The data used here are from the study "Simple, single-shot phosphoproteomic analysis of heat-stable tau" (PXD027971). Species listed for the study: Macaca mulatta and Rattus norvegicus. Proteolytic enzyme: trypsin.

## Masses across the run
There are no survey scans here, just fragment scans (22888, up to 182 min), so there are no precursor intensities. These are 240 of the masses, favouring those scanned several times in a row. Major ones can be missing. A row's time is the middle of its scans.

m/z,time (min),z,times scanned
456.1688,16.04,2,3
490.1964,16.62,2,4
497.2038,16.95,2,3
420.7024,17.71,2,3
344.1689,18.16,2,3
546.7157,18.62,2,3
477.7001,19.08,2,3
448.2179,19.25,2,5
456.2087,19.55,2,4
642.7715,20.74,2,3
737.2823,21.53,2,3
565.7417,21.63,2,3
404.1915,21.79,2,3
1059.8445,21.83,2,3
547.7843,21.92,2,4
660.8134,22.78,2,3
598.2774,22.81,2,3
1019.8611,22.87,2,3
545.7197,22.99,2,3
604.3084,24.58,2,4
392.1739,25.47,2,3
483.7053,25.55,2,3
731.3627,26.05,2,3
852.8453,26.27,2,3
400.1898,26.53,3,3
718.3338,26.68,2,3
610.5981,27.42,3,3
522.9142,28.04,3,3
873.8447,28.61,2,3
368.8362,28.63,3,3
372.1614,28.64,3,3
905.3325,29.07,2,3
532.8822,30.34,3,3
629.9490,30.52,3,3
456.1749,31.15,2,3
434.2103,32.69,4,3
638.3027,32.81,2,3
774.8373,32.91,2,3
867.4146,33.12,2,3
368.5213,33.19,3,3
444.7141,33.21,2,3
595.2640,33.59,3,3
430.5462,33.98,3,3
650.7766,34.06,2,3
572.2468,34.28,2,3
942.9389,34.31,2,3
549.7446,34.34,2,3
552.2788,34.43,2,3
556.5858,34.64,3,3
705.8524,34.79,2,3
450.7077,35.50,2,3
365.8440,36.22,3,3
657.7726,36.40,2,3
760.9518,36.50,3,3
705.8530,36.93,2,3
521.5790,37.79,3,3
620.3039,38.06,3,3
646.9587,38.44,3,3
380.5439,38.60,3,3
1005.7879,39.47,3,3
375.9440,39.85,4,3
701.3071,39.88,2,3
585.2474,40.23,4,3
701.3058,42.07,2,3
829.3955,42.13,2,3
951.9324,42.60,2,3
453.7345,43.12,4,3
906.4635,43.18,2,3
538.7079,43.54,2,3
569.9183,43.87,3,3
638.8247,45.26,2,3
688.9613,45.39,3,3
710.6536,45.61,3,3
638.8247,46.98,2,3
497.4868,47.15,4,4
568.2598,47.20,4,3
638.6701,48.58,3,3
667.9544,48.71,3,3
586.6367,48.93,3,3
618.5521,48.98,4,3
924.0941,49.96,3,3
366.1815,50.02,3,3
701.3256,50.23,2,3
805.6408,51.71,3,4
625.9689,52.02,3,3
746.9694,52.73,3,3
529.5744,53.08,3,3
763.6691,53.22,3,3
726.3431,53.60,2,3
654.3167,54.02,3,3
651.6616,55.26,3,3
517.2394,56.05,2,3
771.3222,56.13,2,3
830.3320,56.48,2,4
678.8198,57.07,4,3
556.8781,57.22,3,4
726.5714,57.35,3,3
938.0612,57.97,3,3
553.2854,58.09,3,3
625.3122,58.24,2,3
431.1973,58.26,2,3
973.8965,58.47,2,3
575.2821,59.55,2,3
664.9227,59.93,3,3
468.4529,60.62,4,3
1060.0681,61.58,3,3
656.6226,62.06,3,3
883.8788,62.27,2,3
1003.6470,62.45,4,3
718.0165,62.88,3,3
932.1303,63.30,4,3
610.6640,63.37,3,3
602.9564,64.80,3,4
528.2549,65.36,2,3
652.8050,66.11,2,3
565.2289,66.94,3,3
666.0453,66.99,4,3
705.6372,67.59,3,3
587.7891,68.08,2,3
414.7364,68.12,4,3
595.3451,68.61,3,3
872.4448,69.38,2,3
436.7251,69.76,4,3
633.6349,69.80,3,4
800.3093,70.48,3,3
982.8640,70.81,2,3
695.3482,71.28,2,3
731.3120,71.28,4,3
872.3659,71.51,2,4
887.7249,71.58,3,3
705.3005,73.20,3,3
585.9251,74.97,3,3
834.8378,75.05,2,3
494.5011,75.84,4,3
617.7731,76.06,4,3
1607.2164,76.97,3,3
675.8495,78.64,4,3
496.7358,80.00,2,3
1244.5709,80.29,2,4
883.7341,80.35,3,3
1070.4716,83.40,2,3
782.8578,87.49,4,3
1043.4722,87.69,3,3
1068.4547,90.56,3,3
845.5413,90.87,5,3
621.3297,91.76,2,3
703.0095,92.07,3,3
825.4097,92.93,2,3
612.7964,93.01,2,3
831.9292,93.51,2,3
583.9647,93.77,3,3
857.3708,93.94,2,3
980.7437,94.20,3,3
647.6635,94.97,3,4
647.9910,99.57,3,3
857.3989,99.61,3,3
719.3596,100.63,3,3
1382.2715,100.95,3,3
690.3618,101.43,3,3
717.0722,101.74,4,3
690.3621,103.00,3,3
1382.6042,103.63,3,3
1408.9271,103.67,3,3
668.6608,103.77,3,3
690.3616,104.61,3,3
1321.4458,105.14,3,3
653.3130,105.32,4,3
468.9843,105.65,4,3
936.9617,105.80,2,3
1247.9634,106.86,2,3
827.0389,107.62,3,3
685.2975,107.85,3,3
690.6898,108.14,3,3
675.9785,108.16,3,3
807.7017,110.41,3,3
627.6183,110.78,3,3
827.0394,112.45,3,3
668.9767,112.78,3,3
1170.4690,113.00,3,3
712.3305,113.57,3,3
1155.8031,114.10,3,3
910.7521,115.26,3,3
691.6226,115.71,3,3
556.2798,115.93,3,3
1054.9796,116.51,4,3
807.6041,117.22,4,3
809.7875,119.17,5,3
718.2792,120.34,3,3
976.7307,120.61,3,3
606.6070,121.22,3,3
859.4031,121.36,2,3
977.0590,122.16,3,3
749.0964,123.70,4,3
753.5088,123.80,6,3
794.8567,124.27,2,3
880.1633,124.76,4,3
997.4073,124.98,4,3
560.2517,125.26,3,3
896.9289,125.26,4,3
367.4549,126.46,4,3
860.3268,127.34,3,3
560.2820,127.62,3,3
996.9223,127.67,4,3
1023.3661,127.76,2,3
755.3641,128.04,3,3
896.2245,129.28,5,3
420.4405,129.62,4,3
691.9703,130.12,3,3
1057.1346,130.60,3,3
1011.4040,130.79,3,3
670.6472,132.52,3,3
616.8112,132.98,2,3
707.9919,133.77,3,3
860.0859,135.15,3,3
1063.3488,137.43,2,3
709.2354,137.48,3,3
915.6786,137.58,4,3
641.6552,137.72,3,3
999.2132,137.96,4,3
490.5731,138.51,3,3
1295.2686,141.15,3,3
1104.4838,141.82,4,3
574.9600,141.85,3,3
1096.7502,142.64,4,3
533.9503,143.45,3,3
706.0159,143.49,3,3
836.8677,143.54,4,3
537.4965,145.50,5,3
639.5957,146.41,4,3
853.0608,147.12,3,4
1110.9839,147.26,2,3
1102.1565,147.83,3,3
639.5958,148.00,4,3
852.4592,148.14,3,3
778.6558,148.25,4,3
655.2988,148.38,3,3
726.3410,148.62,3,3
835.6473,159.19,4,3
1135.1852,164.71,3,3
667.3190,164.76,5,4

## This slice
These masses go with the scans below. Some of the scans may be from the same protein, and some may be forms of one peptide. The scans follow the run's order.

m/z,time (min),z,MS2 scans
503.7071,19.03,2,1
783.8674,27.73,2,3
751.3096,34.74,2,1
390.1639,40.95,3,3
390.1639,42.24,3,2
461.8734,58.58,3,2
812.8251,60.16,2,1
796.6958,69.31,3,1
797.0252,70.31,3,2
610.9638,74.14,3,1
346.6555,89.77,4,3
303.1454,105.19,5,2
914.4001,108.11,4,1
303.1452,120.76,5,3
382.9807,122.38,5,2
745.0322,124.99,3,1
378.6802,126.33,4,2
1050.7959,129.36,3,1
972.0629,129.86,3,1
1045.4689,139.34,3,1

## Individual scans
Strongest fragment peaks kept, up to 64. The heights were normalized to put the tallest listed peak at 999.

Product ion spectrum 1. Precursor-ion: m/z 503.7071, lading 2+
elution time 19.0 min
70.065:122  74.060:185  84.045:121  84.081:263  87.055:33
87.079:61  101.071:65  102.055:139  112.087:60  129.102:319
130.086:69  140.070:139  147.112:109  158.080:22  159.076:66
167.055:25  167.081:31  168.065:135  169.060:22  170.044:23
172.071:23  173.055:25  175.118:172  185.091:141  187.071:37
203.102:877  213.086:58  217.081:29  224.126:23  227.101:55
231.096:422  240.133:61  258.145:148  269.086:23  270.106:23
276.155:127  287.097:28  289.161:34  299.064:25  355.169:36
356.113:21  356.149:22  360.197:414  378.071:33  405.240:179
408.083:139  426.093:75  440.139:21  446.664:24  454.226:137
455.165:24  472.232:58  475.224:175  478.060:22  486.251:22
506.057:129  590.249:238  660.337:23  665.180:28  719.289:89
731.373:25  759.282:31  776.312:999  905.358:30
Candidates:
#1 TEGEDDGQR | 0.99
Protein: cAMP-dependent protein kinase inhibitor alpha (Pkia, P63249, Rattus norvegicus)
Annotation: a1 = 74.060, Imm-E-H2O = 84.045, Imm-Q = 101.071, Imm-E = 102.055, Imm-R-NH3 = 112.087, EG-CO internal = 159.076, EG-H2O internal = 169.060, DG internal = 173.055, y1 = 175.118, EG internal = 187.071, a2 = 203.102, b2-H2O = 213.086, b2 = 231.096, b3-H2O = 270.106, y3 = 360.197, y4 = 475.224, y5 = 590.249, y6 = 719.289, y7-NH3 = 759.282, y7 = 776.312, y8 = 905.358

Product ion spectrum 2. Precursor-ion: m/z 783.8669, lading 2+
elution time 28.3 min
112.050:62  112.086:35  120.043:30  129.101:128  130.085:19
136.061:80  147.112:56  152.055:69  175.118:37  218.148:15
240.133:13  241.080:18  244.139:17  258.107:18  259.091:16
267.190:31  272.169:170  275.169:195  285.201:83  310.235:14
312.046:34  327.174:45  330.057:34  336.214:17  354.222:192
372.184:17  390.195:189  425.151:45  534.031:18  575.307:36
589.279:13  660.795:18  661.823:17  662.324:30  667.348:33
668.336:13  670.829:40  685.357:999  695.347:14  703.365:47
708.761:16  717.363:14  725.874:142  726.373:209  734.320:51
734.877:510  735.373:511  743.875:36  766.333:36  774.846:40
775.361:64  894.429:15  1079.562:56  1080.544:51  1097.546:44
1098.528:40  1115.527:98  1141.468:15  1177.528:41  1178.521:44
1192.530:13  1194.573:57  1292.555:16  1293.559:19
Candidates: unknown

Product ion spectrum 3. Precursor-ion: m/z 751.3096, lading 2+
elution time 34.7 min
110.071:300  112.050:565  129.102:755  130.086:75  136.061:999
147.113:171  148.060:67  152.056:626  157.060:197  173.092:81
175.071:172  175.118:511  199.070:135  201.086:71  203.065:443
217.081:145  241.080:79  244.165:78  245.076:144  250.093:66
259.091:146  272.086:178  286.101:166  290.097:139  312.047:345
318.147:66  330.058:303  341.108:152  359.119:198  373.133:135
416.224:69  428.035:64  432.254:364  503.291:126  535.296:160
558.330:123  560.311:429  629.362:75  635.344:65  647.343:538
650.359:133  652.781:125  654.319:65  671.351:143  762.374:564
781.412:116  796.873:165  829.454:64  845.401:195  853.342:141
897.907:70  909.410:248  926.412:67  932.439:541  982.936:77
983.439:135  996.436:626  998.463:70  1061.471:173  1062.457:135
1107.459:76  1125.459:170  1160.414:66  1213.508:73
Candidates:
#1 SDSSESM[+15.9949]DSGAGSIR | 0.99
Protein: ATPase inhibitor, mitochondrial (Atp5if1, Q03344, Rattus norvegicus)
Annotation: a2 = 175.071, y1 = 175.118, b2 = 203.065, b3-H2O = 272.086, b3 = 290.097, b4-H2O = 359.119, y4 = 432.254, y5 = 503.291, y6 = 560.311, y7 = 647.343, y8 = 762.374, y9-CH4SO = 845.401, y9 = 909.410, y10-CH4SO = 932.439, y10 = 996.436, y11-H2O = 1107.459

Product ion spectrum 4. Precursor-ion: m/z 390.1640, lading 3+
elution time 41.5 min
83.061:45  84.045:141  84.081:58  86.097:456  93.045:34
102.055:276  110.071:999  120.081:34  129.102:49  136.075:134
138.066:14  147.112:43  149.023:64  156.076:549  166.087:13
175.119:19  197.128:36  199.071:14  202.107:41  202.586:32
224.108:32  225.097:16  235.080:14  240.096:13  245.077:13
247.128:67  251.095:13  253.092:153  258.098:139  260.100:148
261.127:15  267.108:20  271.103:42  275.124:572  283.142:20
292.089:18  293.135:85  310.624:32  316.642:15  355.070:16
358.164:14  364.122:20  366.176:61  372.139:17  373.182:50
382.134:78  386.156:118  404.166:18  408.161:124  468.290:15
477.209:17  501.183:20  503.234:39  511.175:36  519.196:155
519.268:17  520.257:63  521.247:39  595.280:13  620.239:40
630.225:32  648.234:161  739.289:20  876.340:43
Candidates:
#1 HHEDEIDHH | 0.99
Protein: ATPase inhibitor, mitochondrial (Atp5if1, Q03344, Rattus norvegicus)
Annotation: Imm-E-H2O = 84.045, Imm-L/I = 86.097, Imm-E = 102.055, Imm-H = 110.071, b2^2+ = 138.066, y1 = 156.076, b3^2+ = 202.586, DH-CO internal = 225.097, ED internal = 245.077, a2 = 247.128, b4-H2O^2+ = 251.095, DH internal = 253.092, b4^2+ = 260.100, y4^2+ = 261.127, HE internal = 267.108, b2 = 275.124, y2 = 293.135, y5-H2O^2+ = 316.642, HED-H2O internal = 364.122, IDH internal = 366.176, HED internal = 382.134, b3-H2O = 386.156, b3 = 404.166, y3 = 408.161, b4-H2O = 501.183, y4-H2O = 503.234, HEDE internal = 511.175, b4 = 519.196, y4 = 521.247, a5 = 620.239, b5-H2O = 630.225, b5 = 648.234, b7 = 876.340

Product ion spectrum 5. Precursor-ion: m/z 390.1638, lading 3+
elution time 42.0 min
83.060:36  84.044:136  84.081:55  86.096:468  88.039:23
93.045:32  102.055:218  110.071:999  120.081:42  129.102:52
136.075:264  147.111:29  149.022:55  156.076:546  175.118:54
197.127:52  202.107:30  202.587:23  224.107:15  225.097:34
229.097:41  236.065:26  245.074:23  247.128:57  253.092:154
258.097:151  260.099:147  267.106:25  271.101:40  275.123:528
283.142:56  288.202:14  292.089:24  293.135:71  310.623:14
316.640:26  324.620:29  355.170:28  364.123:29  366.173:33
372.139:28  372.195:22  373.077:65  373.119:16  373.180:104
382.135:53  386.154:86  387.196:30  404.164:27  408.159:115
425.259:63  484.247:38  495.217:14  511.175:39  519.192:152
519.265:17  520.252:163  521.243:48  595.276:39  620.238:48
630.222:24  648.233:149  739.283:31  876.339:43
The same precursor as scan 4. Recurring here: scan 4's b4, b4^2+, b5, b7, y1, y2, y3 and y4.
Candidates:
#1 HHEDEIDHH | 0.99
Protein: ATPase inhibitor, mitochondrial (Atp5if1, Q03344, Rattus norvegicus)
Annotation: Imm-E-H2O = 84.044, Imm-L/I = 86.096, Imm-D = 88.039, Imm-E = 102.055, Imm-H = 110.071, y1 = 156.076, b3^2+ = 202.587, DH-CO internal = 225.097, ED internal = 245.074, a2 = 247.128, DH internal = 253.092, b4^2+ = 260.099, HE internal = 267.106, b2 = 275.123, y2 = 293.135, y5-H2O^2+ = 316.640, b5^2+ = 324.620, HED-H2O internal = 364.123, IDH internal = 366.173, HED internal = 382.135, b3-H2O = 386.154, b3 = 404.164, y3 = 408.159, EIDH internal = 495.217, HEDE internal = 511.175, b4 = 519.192, y4 = 521.243, a5 = 620.238, b5-H2O = 630.222, b5 = 648.233, b7 = 876.339

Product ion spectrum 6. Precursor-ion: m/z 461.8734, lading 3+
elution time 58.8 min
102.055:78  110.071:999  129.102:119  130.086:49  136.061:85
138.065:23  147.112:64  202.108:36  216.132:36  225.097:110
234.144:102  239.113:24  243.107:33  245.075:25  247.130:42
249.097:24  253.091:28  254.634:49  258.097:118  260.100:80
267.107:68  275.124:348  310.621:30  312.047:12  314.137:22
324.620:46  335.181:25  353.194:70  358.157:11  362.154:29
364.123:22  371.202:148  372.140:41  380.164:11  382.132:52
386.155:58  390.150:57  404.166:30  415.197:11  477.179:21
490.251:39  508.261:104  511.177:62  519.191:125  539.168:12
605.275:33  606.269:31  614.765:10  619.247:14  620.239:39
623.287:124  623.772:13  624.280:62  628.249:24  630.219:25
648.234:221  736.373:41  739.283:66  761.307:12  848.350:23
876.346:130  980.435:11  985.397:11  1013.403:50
Compared with scan 4, the neutral mass is about 215.13 Da heavier. The peaks in common include scan 4's b2, b2^2+, b3, b4, b4^2+, b5 and b7. Shifted by that mass: that scan's y1 to 371.202 (y3 here), y2 to 508.261 (y4 here), y3 to 623.287 (y5 here), y4 to 736.373 (y6 here).
Candidates:
#1 HHEDEIDHHSK | 0.99
Protein: ATPase inhibitor, mitochondrial (Atp5if1, Q03344, Rattus norvegicus)
Annotation: Imm-E = 102.055, Imm-H = 110.071, y1-H2O = 129.102, y1-NH3 = 130.086, b2^2+ = 138.065, y1 = 147.112, y2-H2O = 216.132, HS internal = 225.097, y2 = 234.144, HE-CO internal = 239.113, ED internal = 245.075, a2 = 247.130, HE-H2O internal = 249.097, DH internal = 253.091, y4^2+ = 254.634, b4^2+ = 260.100, HE internal = 267.107, b2 = 275.124, b5^2+ = 324.620, y3-H2O = 353.194, DEI internal = 358.157, HHS internal = 362.154, HED-H2O internal = 364.123, y3 = 371.202, HED internal = 382.132, b3-H2O = 386.155, DHH internal = 390.150, b3 = 404.166, DHHS internal = 477.179, y4-H2O = 490.251, y4 = 508.261, HEDE internal = 511.177, b4 = 519.191, y5-H2O = 605.275, y10-H2O^2+ = 614.765, b10^2+ = 619.247, a5 = 620.239, y5 = 623.287, y10^2+ = 623.772, b5-H2O = 630.219, b5 = 648.234, y6 = 736.373, a7 = 848.350, b7 = 876.346, y8 = 980.435, b8 = 1013.403

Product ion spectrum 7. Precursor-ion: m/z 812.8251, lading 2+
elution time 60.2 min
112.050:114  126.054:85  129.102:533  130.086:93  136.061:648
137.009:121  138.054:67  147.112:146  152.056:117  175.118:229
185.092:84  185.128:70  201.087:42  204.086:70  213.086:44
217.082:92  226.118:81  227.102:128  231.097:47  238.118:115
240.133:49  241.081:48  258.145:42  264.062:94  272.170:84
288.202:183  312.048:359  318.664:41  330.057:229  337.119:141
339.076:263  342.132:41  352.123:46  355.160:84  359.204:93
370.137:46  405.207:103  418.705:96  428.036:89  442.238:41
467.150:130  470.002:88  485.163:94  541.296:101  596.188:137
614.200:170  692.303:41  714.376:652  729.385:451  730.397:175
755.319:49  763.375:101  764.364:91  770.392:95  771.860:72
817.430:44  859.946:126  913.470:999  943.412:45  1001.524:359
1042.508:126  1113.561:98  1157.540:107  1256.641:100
Candidates:
#1 GGGS[+79.9663]EDEPSPGGLTER | 0.90
Protein: mRNA cap guanine-N(7) methyltransferase (Rnmt, Q5U2U7, Rattus norvegicus)
Annotation: y1 = 175.118, b5-H3PO4 = 370.137, y3 = 405.207, b6-H3PO4 = 485.163, b7-H3PO4 = 614.200, y7 = 729.385, y9 = 913.470, y10 = 1042.508, y11 = 1157.540

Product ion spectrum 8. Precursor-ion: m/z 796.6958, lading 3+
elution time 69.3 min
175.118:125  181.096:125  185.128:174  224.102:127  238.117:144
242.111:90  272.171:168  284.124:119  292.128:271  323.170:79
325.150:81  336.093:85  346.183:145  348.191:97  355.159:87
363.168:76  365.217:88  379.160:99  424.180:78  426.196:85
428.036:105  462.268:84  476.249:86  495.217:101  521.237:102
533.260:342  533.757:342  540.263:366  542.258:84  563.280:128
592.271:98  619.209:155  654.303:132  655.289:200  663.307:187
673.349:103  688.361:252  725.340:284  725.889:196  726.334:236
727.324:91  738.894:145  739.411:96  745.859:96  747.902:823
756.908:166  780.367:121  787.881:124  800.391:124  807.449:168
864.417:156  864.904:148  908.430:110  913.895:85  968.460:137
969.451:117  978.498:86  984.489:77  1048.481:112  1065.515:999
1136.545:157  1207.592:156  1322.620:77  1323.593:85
Candidates:
#1 IAYQSPAS[+79.9663]PADAAPGSVANGHGGGR | 0.99
Protein: Ubiquitin-associated protein 2 (Ubap2, A0A0G2JYI7, Rattus norvegicus)
Annotation: y1 = 175.118, b2 = 185.128, PGS-H2O internal = 224.102, PGS internal = 242.111, PAD internal = 284.124, PAS[+79.9663] internal = 336.093, y4 = 346.183, b3 = 348.191, PADA internal = 355.159, AYQ internal = 363.168, YQS internal = 379.160, PADAA internal = 426.196, b4 = 476.249, y12^2+ = 533.260, y12^2+ 13C = 533.757, y6 = 540.263, b5 = 563.280, PAS[+79.9663]PAD internal = 619.209, y7 = 654.303, y8 = 725.340, y17^2+ = 745.859, y18-H3PO4^2+ = 780.367, b8-H3PO4 = 800.391, y20-H3PO4^2+ = 864.417, y11 = 968.460, y12-NH3 = 1048.481, y12 = 1065.515, y13 = 1136.545, y14 = 1207.592, y15 = 1322.620

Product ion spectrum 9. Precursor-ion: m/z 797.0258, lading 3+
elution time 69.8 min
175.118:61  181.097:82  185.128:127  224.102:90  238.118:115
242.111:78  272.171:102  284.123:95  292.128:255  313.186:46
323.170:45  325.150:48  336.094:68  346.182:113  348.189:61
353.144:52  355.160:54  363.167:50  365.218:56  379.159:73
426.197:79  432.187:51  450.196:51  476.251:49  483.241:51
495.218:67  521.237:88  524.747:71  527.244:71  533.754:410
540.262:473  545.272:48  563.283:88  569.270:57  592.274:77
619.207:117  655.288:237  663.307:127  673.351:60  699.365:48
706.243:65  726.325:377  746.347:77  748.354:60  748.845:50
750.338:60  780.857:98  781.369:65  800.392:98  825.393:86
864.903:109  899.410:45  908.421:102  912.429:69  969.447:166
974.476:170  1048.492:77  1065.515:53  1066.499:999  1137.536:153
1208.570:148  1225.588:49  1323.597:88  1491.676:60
Against scan 8, this peptide measures about 0.99 Da heavier. Recurring here: that scan's b2, b3, b4, b5, y1, y4 and y6. Moved by the same mass, divided by the ion's charge: scan 8's y7 to 655.288, y8 to 726.325, y11 to 969.447, y12 to 1066.499, y12^2+ to 533.754.
Candidates:
#1 IAYQSPAS[+79.9663]PADAAPGSVAN[+0.9840]GHGGGR | 0.90
Protein: Ubiquitin-associated protein 2 (Ubap2, A0A0G2JYI7, Rattus norvegicus)
Annotation: y1 = 175.118, b2 = 185.128, PGS-H2O internal = 224.102, PGS internal = 242.111, PAD internal = 284.123, YQ internal = 292.128, PAS[+79.9663] internal = 336.094, y4 = 346.182, b3 = 348.189, PADA internal = 355.160, AYQ internal = 363.167, YQS internal = 379.159, PADAA internal = 426.197, AYQS internal = 450.196, b4 = 476.251, y5 = 483.241, y12-H2O^2+ = 524.747, PGSVAN[+0.9840] internal = 527.244, y12^2+ = 533.754, y6 = 540.262, b5-H2O = 545.272, b5 = 563.283, y13^2+ = 569.270, PAS[+79.9663]PAD internal = 619.207, y7 = 655.288, y8 = 726.325, y17^2+ = 746.347, y18-H3PO4^2+ = 780.857, b8-H3PO4 = 800.392, y9 = 825.393, y20-H3PO4^2+ = 864.903, y21-H3PO4^2+ = 908.421, y10 = 912.429, y11 = 969.447, y12-H2O = 1048.492, y12 = 1066.499, y13 = 1137.536, y14 = 1208.570, b13-H3PO4 = 1225.588, y15 = 1323.597, y17 = 1491.676

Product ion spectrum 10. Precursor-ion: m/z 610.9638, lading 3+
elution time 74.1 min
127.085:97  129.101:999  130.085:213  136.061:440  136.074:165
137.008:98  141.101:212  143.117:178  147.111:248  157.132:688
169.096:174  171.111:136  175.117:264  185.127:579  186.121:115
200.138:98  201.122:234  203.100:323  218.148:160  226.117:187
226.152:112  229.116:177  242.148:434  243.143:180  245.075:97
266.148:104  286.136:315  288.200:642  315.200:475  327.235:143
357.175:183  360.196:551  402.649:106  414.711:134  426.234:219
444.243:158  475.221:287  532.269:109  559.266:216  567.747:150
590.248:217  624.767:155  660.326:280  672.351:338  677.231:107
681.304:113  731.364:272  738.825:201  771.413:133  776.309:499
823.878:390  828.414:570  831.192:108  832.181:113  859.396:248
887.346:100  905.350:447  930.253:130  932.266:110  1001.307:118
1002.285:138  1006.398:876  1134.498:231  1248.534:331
Against scan 1, the neutral mass is about 824.47 Da heavier. Shared peaks include that scan's y1, y3, y4, y5, y7 and y8.
Candidates:
#1 LAGLDINKTEGEDDGQR | 0.99
Protein: cAMP-dependent protein kinase inhibitor alpha (Pkia, P63249, Rattus norvegicus)
Annotation: a2 = 157.132, y1 = 175.117, b2 = 185.127, b3 = 242.148, GLD internal = 286.136, AGLD internal = 357.175, y3 = 360.196, y4 = 475.221, y10^2+ = 567.747, y5 = 590.248, y11^2+ = 624.767, y13^2+ = 738.825, y7 = 776.309, y15^2+ = 823.878, y16^2+ = 859.396, y8-H2O = 887.346, y8 = 905.350, y9 = 1006.398, y10 = 1134.498, y11 = 1248.534

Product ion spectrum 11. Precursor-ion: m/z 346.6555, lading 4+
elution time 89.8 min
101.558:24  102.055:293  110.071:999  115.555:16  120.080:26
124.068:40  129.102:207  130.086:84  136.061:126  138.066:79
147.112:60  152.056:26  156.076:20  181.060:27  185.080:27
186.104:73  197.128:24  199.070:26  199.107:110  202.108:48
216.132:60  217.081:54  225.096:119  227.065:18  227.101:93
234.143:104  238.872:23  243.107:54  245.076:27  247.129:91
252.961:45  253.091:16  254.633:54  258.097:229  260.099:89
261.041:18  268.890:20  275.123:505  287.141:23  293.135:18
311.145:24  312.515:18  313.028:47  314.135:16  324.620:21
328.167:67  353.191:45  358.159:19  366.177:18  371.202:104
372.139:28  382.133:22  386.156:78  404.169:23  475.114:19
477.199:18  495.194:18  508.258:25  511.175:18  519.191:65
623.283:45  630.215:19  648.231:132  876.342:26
The same neutral mass as scan 6, at another charge, but 31 min later. The peaks in common include scan 6's b5^2+, b7, y1, y2, y3, y4, y4^2+ and y5.
Candidates:
#1 HHEDEIDHHSK | 0.99
Protein: ATPase inhibitor, mitochondrial (Atp5if1, Q03344, Rattus norvegicus)
Annotation: Imm-E = 102.055, Imm-H = 110.071, y1-H2O = 129.102, y1-NH3 = 130.086, b2^2+ = 138.066, y1 = 147.112, y3^2+ = 186.104, y2-H2O = 216.132, ED-CO internal = 217.081, HS internal = 225.096, ED-H2O internal = 227.065, y2 = 234.143, ED internal = 245.076, a2 = 247.129, DH internal = 253.091, y4^2+ = 254.633, b4^2+ = 260.099, b2 = 275.123, b5^2+ = 324.620, y3-H2O = 353.191, DEI internal = 358.159, IDH internal = 366.177, y3 = 371.202, HED internal = 382.133, b3-H2O = 386.156, b3 = 404.169, y4 = 508.258, HEDE internal = 511.175, b4 = 519.191, y5 = 623.283, b5-H2O = 630.215, b5 = 648.231, b7 = 876.342

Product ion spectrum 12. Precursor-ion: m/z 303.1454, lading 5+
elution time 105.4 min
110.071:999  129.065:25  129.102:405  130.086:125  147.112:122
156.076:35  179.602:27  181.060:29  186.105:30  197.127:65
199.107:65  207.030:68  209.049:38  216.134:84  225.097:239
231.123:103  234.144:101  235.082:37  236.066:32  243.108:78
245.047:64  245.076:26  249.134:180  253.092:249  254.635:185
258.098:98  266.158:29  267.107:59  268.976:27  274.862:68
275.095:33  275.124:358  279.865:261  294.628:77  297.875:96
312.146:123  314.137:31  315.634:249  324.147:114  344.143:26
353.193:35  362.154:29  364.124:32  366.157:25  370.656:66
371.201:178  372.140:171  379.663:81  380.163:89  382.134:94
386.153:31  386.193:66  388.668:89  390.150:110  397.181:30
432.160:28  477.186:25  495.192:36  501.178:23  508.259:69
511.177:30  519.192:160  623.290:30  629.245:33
Compared with scan 6, the neutral mass is about 128.09 Da heavier. Recurring here: that scan's y1, y2, y3, y4, y4^2+ and y5. Shifted by that mass, divided by the ion's charge: that scan's b4^2+ to 324.147 (b5^2+ here), b5^2+ to 388.668 (b6^2+ here).
Candidates:
#1 KHHEDEIDHHSK | 0.99
Protein: ATPase inhibitor, mitochondrial (Atp5if1, Q03344, Rattus norvegicus)
Annotation: Imm-H = 110.071, y1-H2O = 129.102, y1-NH3 = 130.086, y1 = 147.112, y3^2+ = 186.105, y2-H2O = 216.134, HS internal = 225.097, y2 = 234.144, ED internal = 245.076, b2-NH3 = 249.134, DH internal = 253.092, y4^2+ = 254.635, b2 = 266.158, HE internal = 267.107, HH internal = 275.124, y5^2+ = 312.146, b5-NH3^2+ = 315.634, b5^2+ = 324.147, HHS-H2O internal = 344.143, y3-H2O = 353.193, HHS internal = 362.154, HED-H2O internal = 364.124, y3 = 371.201, b6-H2O^2+ = 379.663, HED internal = 382.134, b3-NH3 = 386.193, b6^2+ = 388.668, DHH internal = 390.150, y4 = 508.259, HEDE internal = 511.177, HHED internal = 519.192, y5 = 623.290

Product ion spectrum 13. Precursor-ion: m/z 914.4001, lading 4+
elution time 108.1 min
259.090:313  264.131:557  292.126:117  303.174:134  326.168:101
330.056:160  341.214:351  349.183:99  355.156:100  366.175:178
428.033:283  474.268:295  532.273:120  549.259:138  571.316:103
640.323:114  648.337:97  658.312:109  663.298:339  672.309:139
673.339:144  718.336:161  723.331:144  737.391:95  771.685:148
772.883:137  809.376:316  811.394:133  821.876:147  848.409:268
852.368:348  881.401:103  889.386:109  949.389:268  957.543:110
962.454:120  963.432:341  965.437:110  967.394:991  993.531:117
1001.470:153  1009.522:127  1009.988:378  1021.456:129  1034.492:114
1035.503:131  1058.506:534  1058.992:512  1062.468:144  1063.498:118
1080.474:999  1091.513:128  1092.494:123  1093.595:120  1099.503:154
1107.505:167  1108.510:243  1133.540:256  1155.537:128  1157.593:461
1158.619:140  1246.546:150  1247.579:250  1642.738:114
Candidates:
#1 EVHDELEDLPS[+79.9663]PPPPLS[+79.9663]PPPTTS[+79.9663]PHKQTEDK | 0.55
#2 EVHDELEDLPS[+79.9663]PPPPLS[+79.9663]PPPTTSPHKQT[+79.9663]EDK | 0.15
#3 EVHDELEDLPS[+79.9663]PPPPLS[+79.9663]PPPTT[+79.9663]SPHKQTEDK | 0.10
#4 EVHDELEDLPS[+79.9663]PPPPLS[+79.9663]PPPT[+79.9663]TSPHKQTEDK | 0.10
These differ only in where the modification sits.
Protein: Gephyrin (Gphn, Q03555, Rattus norvegicus)
Annotation (best match): DLP internal = 326.168, b3 = 366.175, b12-H3PO4^2+ = 672.309, b6 = 723.331, y14-H3PO4^2+ = 772.883, y14^2+ = 821.876, b7 = 852.368, b8-H2O = 949.389, b8 = 967.394, y18-H3PO4^2+ = 1009.988, y19-H3PO4^2+ = 1058.506, b9-H2O = 1062.468, b9 = 1080.474, y19^2+ = 1107.505, b11-H3PO4 = 1246.546, y14 = 1642.738

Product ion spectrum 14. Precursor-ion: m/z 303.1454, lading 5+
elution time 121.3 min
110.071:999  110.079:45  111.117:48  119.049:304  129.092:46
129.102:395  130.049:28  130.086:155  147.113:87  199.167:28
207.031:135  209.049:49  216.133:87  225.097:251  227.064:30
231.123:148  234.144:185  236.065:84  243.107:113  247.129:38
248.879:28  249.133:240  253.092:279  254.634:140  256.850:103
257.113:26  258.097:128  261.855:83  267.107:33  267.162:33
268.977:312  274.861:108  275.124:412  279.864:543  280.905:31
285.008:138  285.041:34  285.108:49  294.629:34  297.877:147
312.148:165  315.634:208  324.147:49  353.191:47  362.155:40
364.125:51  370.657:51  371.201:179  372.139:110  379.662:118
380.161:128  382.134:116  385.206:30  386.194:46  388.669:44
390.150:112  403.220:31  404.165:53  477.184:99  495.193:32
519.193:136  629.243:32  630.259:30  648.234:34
The same precursor as scan 12, but 16 min later. Shared peaks include that scan's b5^2+, b6^2+, y1, y2, y3, y4^2+ and y5^2+.
Candidates:
#1 KHHEDEIDHHSK | 0.99
Protein: ATPase inhibitor, mitochondrial (Atp5if1, Q03344, Rattus norvegicus)
Annotation: Imm-H = 110.071, y1-H2O = 129.102, y1-NH3 = 130.086, y1 = 147.113, y2-H2O = 216.133, y2 = 234.144, b2-NH3 = 249.133, y4^2+ = 254.634, y5^2+ = 312.148, b5-NH3^2+ = 315.634, b5^2+ = 324.147, y3-H2O = 353.191, HHS internal = 362.155, HED-H2O internal = 364.125, y3 = 371.201, b6-H2O^2+ = 379.662, HED internal = 382.134, b3-H2O = 385.206, b3-NH3 = 386.194, b6^2+ = 388.669, DHH internal = 390.150, b3 = 403.220, HHE internal = 404.165, DHHS internal = 477.184, HHED internal = 519.193, b5-NH3 = 630.259

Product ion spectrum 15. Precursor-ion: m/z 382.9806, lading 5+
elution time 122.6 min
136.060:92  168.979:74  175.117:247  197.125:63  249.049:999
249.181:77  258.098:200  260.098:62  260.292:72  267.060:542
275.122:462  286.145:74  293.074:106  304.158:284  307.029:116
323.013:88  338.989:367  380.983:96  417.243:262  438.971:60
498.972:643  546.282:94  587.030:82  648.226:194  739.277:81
Relative to scan 6, this peptide measures about 527.27 Da heavier. Recurring here: scan 6's b2, b4^2+ and b5.
Candidates:
#1 HHEDEIDHHSKEIER | 0.99
Protein: ATPase inhibitor, mitochondrial (Atp5if1, Q03344, Rattus norvegicus)
Annotation: y1 = 175.117, b4^2+ = 260.098, b2 = 275.122, y2-H2O = 286.145, y2 = 304.158, y3 = 417.243, y4 = 546.282, b5 = 648.226

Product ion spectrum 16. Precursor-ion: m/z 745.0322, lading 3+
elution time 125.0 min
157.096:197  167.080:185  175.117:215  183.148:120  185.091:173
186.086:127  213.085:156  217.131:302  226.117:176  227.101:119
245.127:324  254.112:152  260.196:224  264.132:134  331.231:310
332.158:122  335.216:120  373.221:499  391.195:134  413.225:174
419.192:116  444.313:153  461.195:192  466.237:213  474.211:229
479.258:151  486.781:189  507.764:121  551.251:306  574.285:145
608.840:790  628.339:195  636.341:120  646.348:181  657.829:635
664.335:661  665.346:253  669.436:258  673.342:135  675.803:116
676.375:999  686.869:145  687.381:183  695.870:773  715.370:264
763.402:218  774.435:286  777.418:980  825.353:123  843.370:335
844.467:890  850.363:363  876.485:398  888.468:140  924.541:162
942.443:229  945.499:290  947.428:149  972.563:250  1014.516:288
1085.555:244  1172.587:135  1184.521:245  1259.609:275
Candidates:
#1 NAIHDILVSSAS[+79.9663]GNSNELALK | 0.85
#2 NAIHDILVSS[+79.9663]ASGNSNELALK | 0.10
These differ only in where the modification sits.
Protein: cAMP-dependent protein kinase inhibitor alpha (Pkia, P63249, Rattus norvegicus)
Annotation (best match): b2 = 186.086, y2 = 260.196, y3 = 331.231, y4 = 444.313, IHDI internal = 479.258, y10-H3PO4^2+ = 507.764, b5 = 551.251, a6 = 636.341, b6 = 664.335, y7 = 774.435, b7 = 777.418, b8 = 876.485, y8 = 888.468, y9 = 945.499, y10-H3PO4 = 1014.516, y11-H3PO4 = 1085.555, y12-H3PO4 = 1172.587, y13-H3PO4 = 1259.609

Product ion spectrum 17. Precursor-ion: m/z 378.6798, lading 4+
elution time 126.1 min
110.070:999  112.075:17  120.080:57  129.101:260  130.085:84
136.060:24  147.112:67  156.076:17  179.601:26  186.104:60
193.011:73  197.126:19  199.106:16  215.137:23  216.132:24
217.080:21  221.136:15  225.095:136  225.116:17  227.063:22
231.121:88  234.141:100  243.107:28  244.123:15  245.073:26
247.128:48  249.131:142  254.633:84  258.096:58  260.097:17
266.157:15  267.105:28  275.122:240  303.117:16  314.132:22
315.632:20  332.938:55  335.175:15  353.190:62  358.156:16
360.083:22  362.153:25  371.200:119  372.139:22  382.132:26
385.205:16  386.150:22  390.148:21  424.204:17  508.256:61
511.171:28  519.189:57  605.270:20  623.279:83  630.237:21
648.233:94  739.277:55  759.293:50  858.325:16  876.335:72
The same neutral mass as scan 12, at another charge, but 21 min later. Shared peaks include scan 12's b2, y1, y2, y3, y3^2+, y4, y4^2+ and y5.
Candidates:
#1 KHHEDEIDHHSK | 0.99
Protein: ATPase inhibitor, mitochondrial (Atp5if1, Q03344, Rattus norvegicus)
Annotation: Imm-H = 110.070, y1-H2O = 129.101, y1-NH3 = 130.085, y1 = 147.112, y3^2+ = 186.104, y2-H2O = 216.132, ED-CO internal = 217.080, HS internal = 225.095, ED-H2O internal = 227.063, y2 = 234.141, ED internal = 245.073, HH-CO internal = 247.128, b2-NH3 = 249.131, y4^2+ = 254.633, b2 = 266.157, HE internal = 267.105, HH internal = 275.122, b5-NH3^2+ = 315.632, y3-H2O = 353.190, DEI internal = 358.156, HHS internal = 362.153, y3 = 371.200, HED internal = 382.132, b3-H2O = 385.205, DHH internal = 390.148, y7-H2O^2+ = 424.204, y4 = 508.256, HEDE internal = 511.171, HHED internal = 519.189, y5-H2O = 605.270, y5 = 623.279, b6-NH3 = 759.293

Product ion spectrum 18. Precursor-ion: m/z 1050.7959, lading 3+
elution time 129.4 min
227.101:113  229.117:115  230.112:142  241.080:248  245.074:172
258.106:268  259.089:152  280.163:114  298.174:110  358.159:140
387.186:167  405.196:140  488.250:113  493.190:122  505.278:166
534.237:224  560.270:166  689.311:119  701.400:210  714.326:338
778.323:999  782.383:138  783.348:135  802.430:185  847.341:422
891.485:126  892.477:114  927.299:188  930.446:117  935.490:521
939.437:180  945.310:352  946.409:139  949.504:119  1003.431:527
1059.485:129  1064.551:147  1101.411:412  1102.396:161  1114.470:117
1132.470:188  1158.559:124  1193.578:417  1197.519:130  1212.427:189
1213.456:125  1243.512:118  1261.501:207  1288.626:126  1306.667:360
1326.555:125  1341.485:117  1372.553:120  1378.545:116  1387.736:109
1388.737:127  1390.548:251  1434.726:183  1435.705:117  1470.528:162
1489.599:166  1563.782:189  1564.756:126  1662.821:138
Candidates:
#1 FKTQPVTFDEIQEVEEEGVS[+79.9663]PM[+15.9949]EEEK | 0.99
Protein: Uncharacterized protein C11orf96 homolog (Ag2, A8IHN8, Rattus norvegicus)
Annotation: EV internal = 229.117, TQ internal = 230.112, EE-H2O internal = 241.080, DE internal = 245.074, QE internal = 258.106, EE internal = 259.089, PVT-H2O internal = 280.163, PVT internal = 298.174, DEI internal = 358.159, y3-H2O = 387.186, y3 = 405.196, b4-NH3 = 488.250, TFDE internal = 493.190, b4 = 505.278, y4 = 534.237, PVTFD internal = 560.270, PVTFDE internal = 689.311, b6 = 701.400, y6-CH4SO = 714.326, y6 = 778.323, b13^2+ = 782.383, b7 = 802.430, y7-H3PO4 = 847.341, y7-H2O = 927.299, y7 = 945.310, y8-H3PO4 = 946.409, b8 = 949.504, y9-H3PO4 = 1003.431, b9 = 1064.551, y9 = 1101.411, y10-H3PO4 = 1132.470, b10 = 1193.578, y10-H2O = 1212.427, y10-NH3 = 1213.456, y11-H3PO4 = 1261.501, b11 = 1306.667, y11-H2O = 1341.485, y12-H3PO4 = 1390.548, b12 = 1434.726, y12-H2O = 1470.528, b13 = 1563.782, b14 = 1662.821

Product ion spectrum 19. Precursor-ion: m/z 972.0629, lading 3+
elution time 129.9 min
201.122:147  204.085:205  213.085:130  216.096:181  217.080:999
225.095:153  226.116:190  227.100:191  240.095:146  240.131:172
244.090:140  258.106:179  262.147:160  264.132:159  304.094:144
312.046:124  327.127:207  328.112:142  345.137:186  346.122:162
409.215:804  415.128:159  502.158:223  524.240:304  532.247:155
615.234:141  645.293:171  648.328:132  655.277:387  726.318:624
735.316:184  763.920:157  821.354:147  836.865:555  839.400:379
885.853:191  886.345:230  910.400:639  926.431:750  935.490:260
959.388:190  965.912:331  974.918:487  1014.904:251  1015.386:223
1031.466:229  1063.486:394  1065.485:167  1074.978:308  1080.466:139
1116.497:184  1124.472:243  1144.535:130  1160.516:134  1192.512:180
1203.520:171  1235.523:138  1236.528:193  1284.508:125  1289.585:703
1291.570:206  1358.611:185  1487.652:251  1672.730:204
Candidates: not identified

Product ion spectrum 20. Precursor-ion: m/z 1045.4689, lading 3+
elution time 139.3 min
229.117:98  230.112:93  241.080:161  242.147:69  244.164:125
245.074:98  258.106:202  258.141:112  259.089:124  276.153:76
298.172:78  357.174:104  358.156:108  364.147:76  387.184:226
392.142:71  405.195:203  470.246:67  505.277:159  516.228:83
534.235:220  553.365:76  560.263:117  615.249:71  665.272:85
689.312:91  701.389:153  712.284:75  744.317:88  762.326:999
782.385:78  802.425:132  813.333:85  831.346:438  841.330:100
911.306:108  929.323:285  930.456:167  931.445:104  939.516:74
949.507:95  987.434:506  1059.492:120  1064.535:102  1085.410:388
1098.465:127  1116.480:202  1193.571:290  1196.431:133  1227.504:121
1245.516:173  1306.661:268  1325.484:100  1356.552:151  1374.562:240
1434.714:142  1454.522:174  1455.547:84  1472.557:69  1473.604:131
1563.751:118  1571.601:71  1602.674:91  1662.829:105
Against scan 18, this peptide measures about 15.98 Da lighter. Shared peaks include scan 18's b10, b11, b12, b13, b13^2+, b14, y3 and y4. Moved by the same mass: that scan's y6 to 762.326, y7 to 929.323, y9 to 1085.410.
Candidates:
#1 FKTQPVTFDEIQEVEEEGVS[+79.9663]PMEEEK | 0.99
Protein: Uncharacterized protein C11orf96 homolog (Ag2, A8IHN8, Rattus norvegicus)
Annotation: EV internal = 229.117, TQ internal = 230.112, EE-H2O internal = 241.080, IQ internal = 242.147, DE internal = 245.074, QE internal = 258.106, y2-H2O = 258.141, EE internal = 259.089, y2 = 276.153, PVT internal = 298.172, QEV internal = 357.174, DEI internal = 358.156, TFD internal = 364.147, y3-H2O = 387.184, FDE internal = 392.142, y3 = 405.195, b4 = 505.277, y4-H2O = 516.228, y4 = 534.235, PVTFD internal = 560.263, y5 = 665.272, PVTFDE internal = 689.312, b6 = 701.389, y6-H2O = 744.317, y6 = 762.326, b13^2+ = 782.385, b7 = 802.425, y7-H3PO4 = 831.346, y7-H2O = 911.306, y7 = 929.323, b8 = 949.507, y9-H3PO4 = 987.434, b9 = 1064.535, y9 = 1085.410, y10-H3PO4 = 1116.480, b10 = 1193.571, y10-H2O = 1196.431, y11-H3PO4 = 1245.516, b11 = 1306.661, y11-H2O = 1325.484, y12-H3PO4 = 1374.562, b12 = 1434.714, y12-H2O = 1454.522, y12 = 1472.557, y13-H3PO4 = 1473.604, b13 = 1563.751, y13 = 1571.601, y14-H3PO4 = 1602.674, b14 = 1662.829

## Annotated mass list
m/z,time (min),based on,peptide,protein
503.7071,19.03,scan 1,TEGEDDGQR,Pkia
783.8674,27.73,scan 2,no label,-
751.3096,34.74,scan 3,SDSSESM[+15.9949]DSGAGSIR,Atp5if1
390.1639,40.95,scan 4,HHEDEIDHH,Atp5if1
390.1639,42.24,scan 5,HHEDEIDHH,Atp5if1
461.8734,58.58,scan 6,HHEDEIDHHSK,Atp5if1
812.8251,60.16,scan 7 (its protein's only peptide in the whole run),GGGS[+79.9663]EDEPSPGGLTER,Rnmt (rests on one peptide)
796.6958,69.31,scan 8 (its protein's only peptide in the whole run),IAYQSPAS[+79.9663]PADAAPGSVANGHGGGR,Ubap2 (rests on one peptide)
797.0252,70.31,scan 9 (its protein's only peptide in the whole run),IAYQSPAS[+79.9663]PADAAPGSVAN[+0.9840]GHGGGR,Ubap2 (rests on one peptide)
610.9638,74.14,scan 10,LAGLDINKTEGEDDGQR,Pkia
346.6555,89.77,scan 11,HHEDEIDHHSK,Atp5if1
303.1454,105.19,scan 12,KHHEDEIDHHSK,Atp5if1
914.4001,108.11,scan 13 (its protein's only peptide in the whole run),EVHDELEDLPS[+79.9663]PPPPLS[+79.9663]PPPTTS[+79.9663]PHKQTEDK (site uncertain),Gphn (rests on one peptide)
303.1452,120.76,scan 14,KHHEDEIDHHSK,Atp5if1
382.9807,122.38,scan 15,HHEDEIDHHSKEIER,Atp5if1
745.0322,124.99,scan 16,NAIHDILVSSAS[+79.9663]GNSNELALK (site uncertain),Pkia
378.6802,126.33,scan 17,KHHEDEIDHHSK,Atp5if1
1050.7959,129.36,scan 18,FKTQPVTFDEIQEVEEEGVS[+79.9663]PM[+15.9949]EEEK,Ag2
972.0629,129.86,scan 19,no label,-
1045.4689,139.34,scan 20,FKTQPVTFDEIQEVEEEGVS[+79.9663]PMEEEK,Ag2

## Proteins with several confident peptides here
- Scans 1, 10 and 16: 3 peptides of cAMP-dependent protein kinase inhibitor alpha (Pkia, P63249, Rattus norvegicus). These scans cover residues 21-58 of its 76 residues.
- Scans 3, 4, 5, 6, 11, 12, 14, 15 and 17: 5 peptides of ATPase inhibitor, mitochondrial (Atp5if1, Q03344, Rattus norvegicus). These scans cover residues 27-41 and 72-87 of its 107 residues.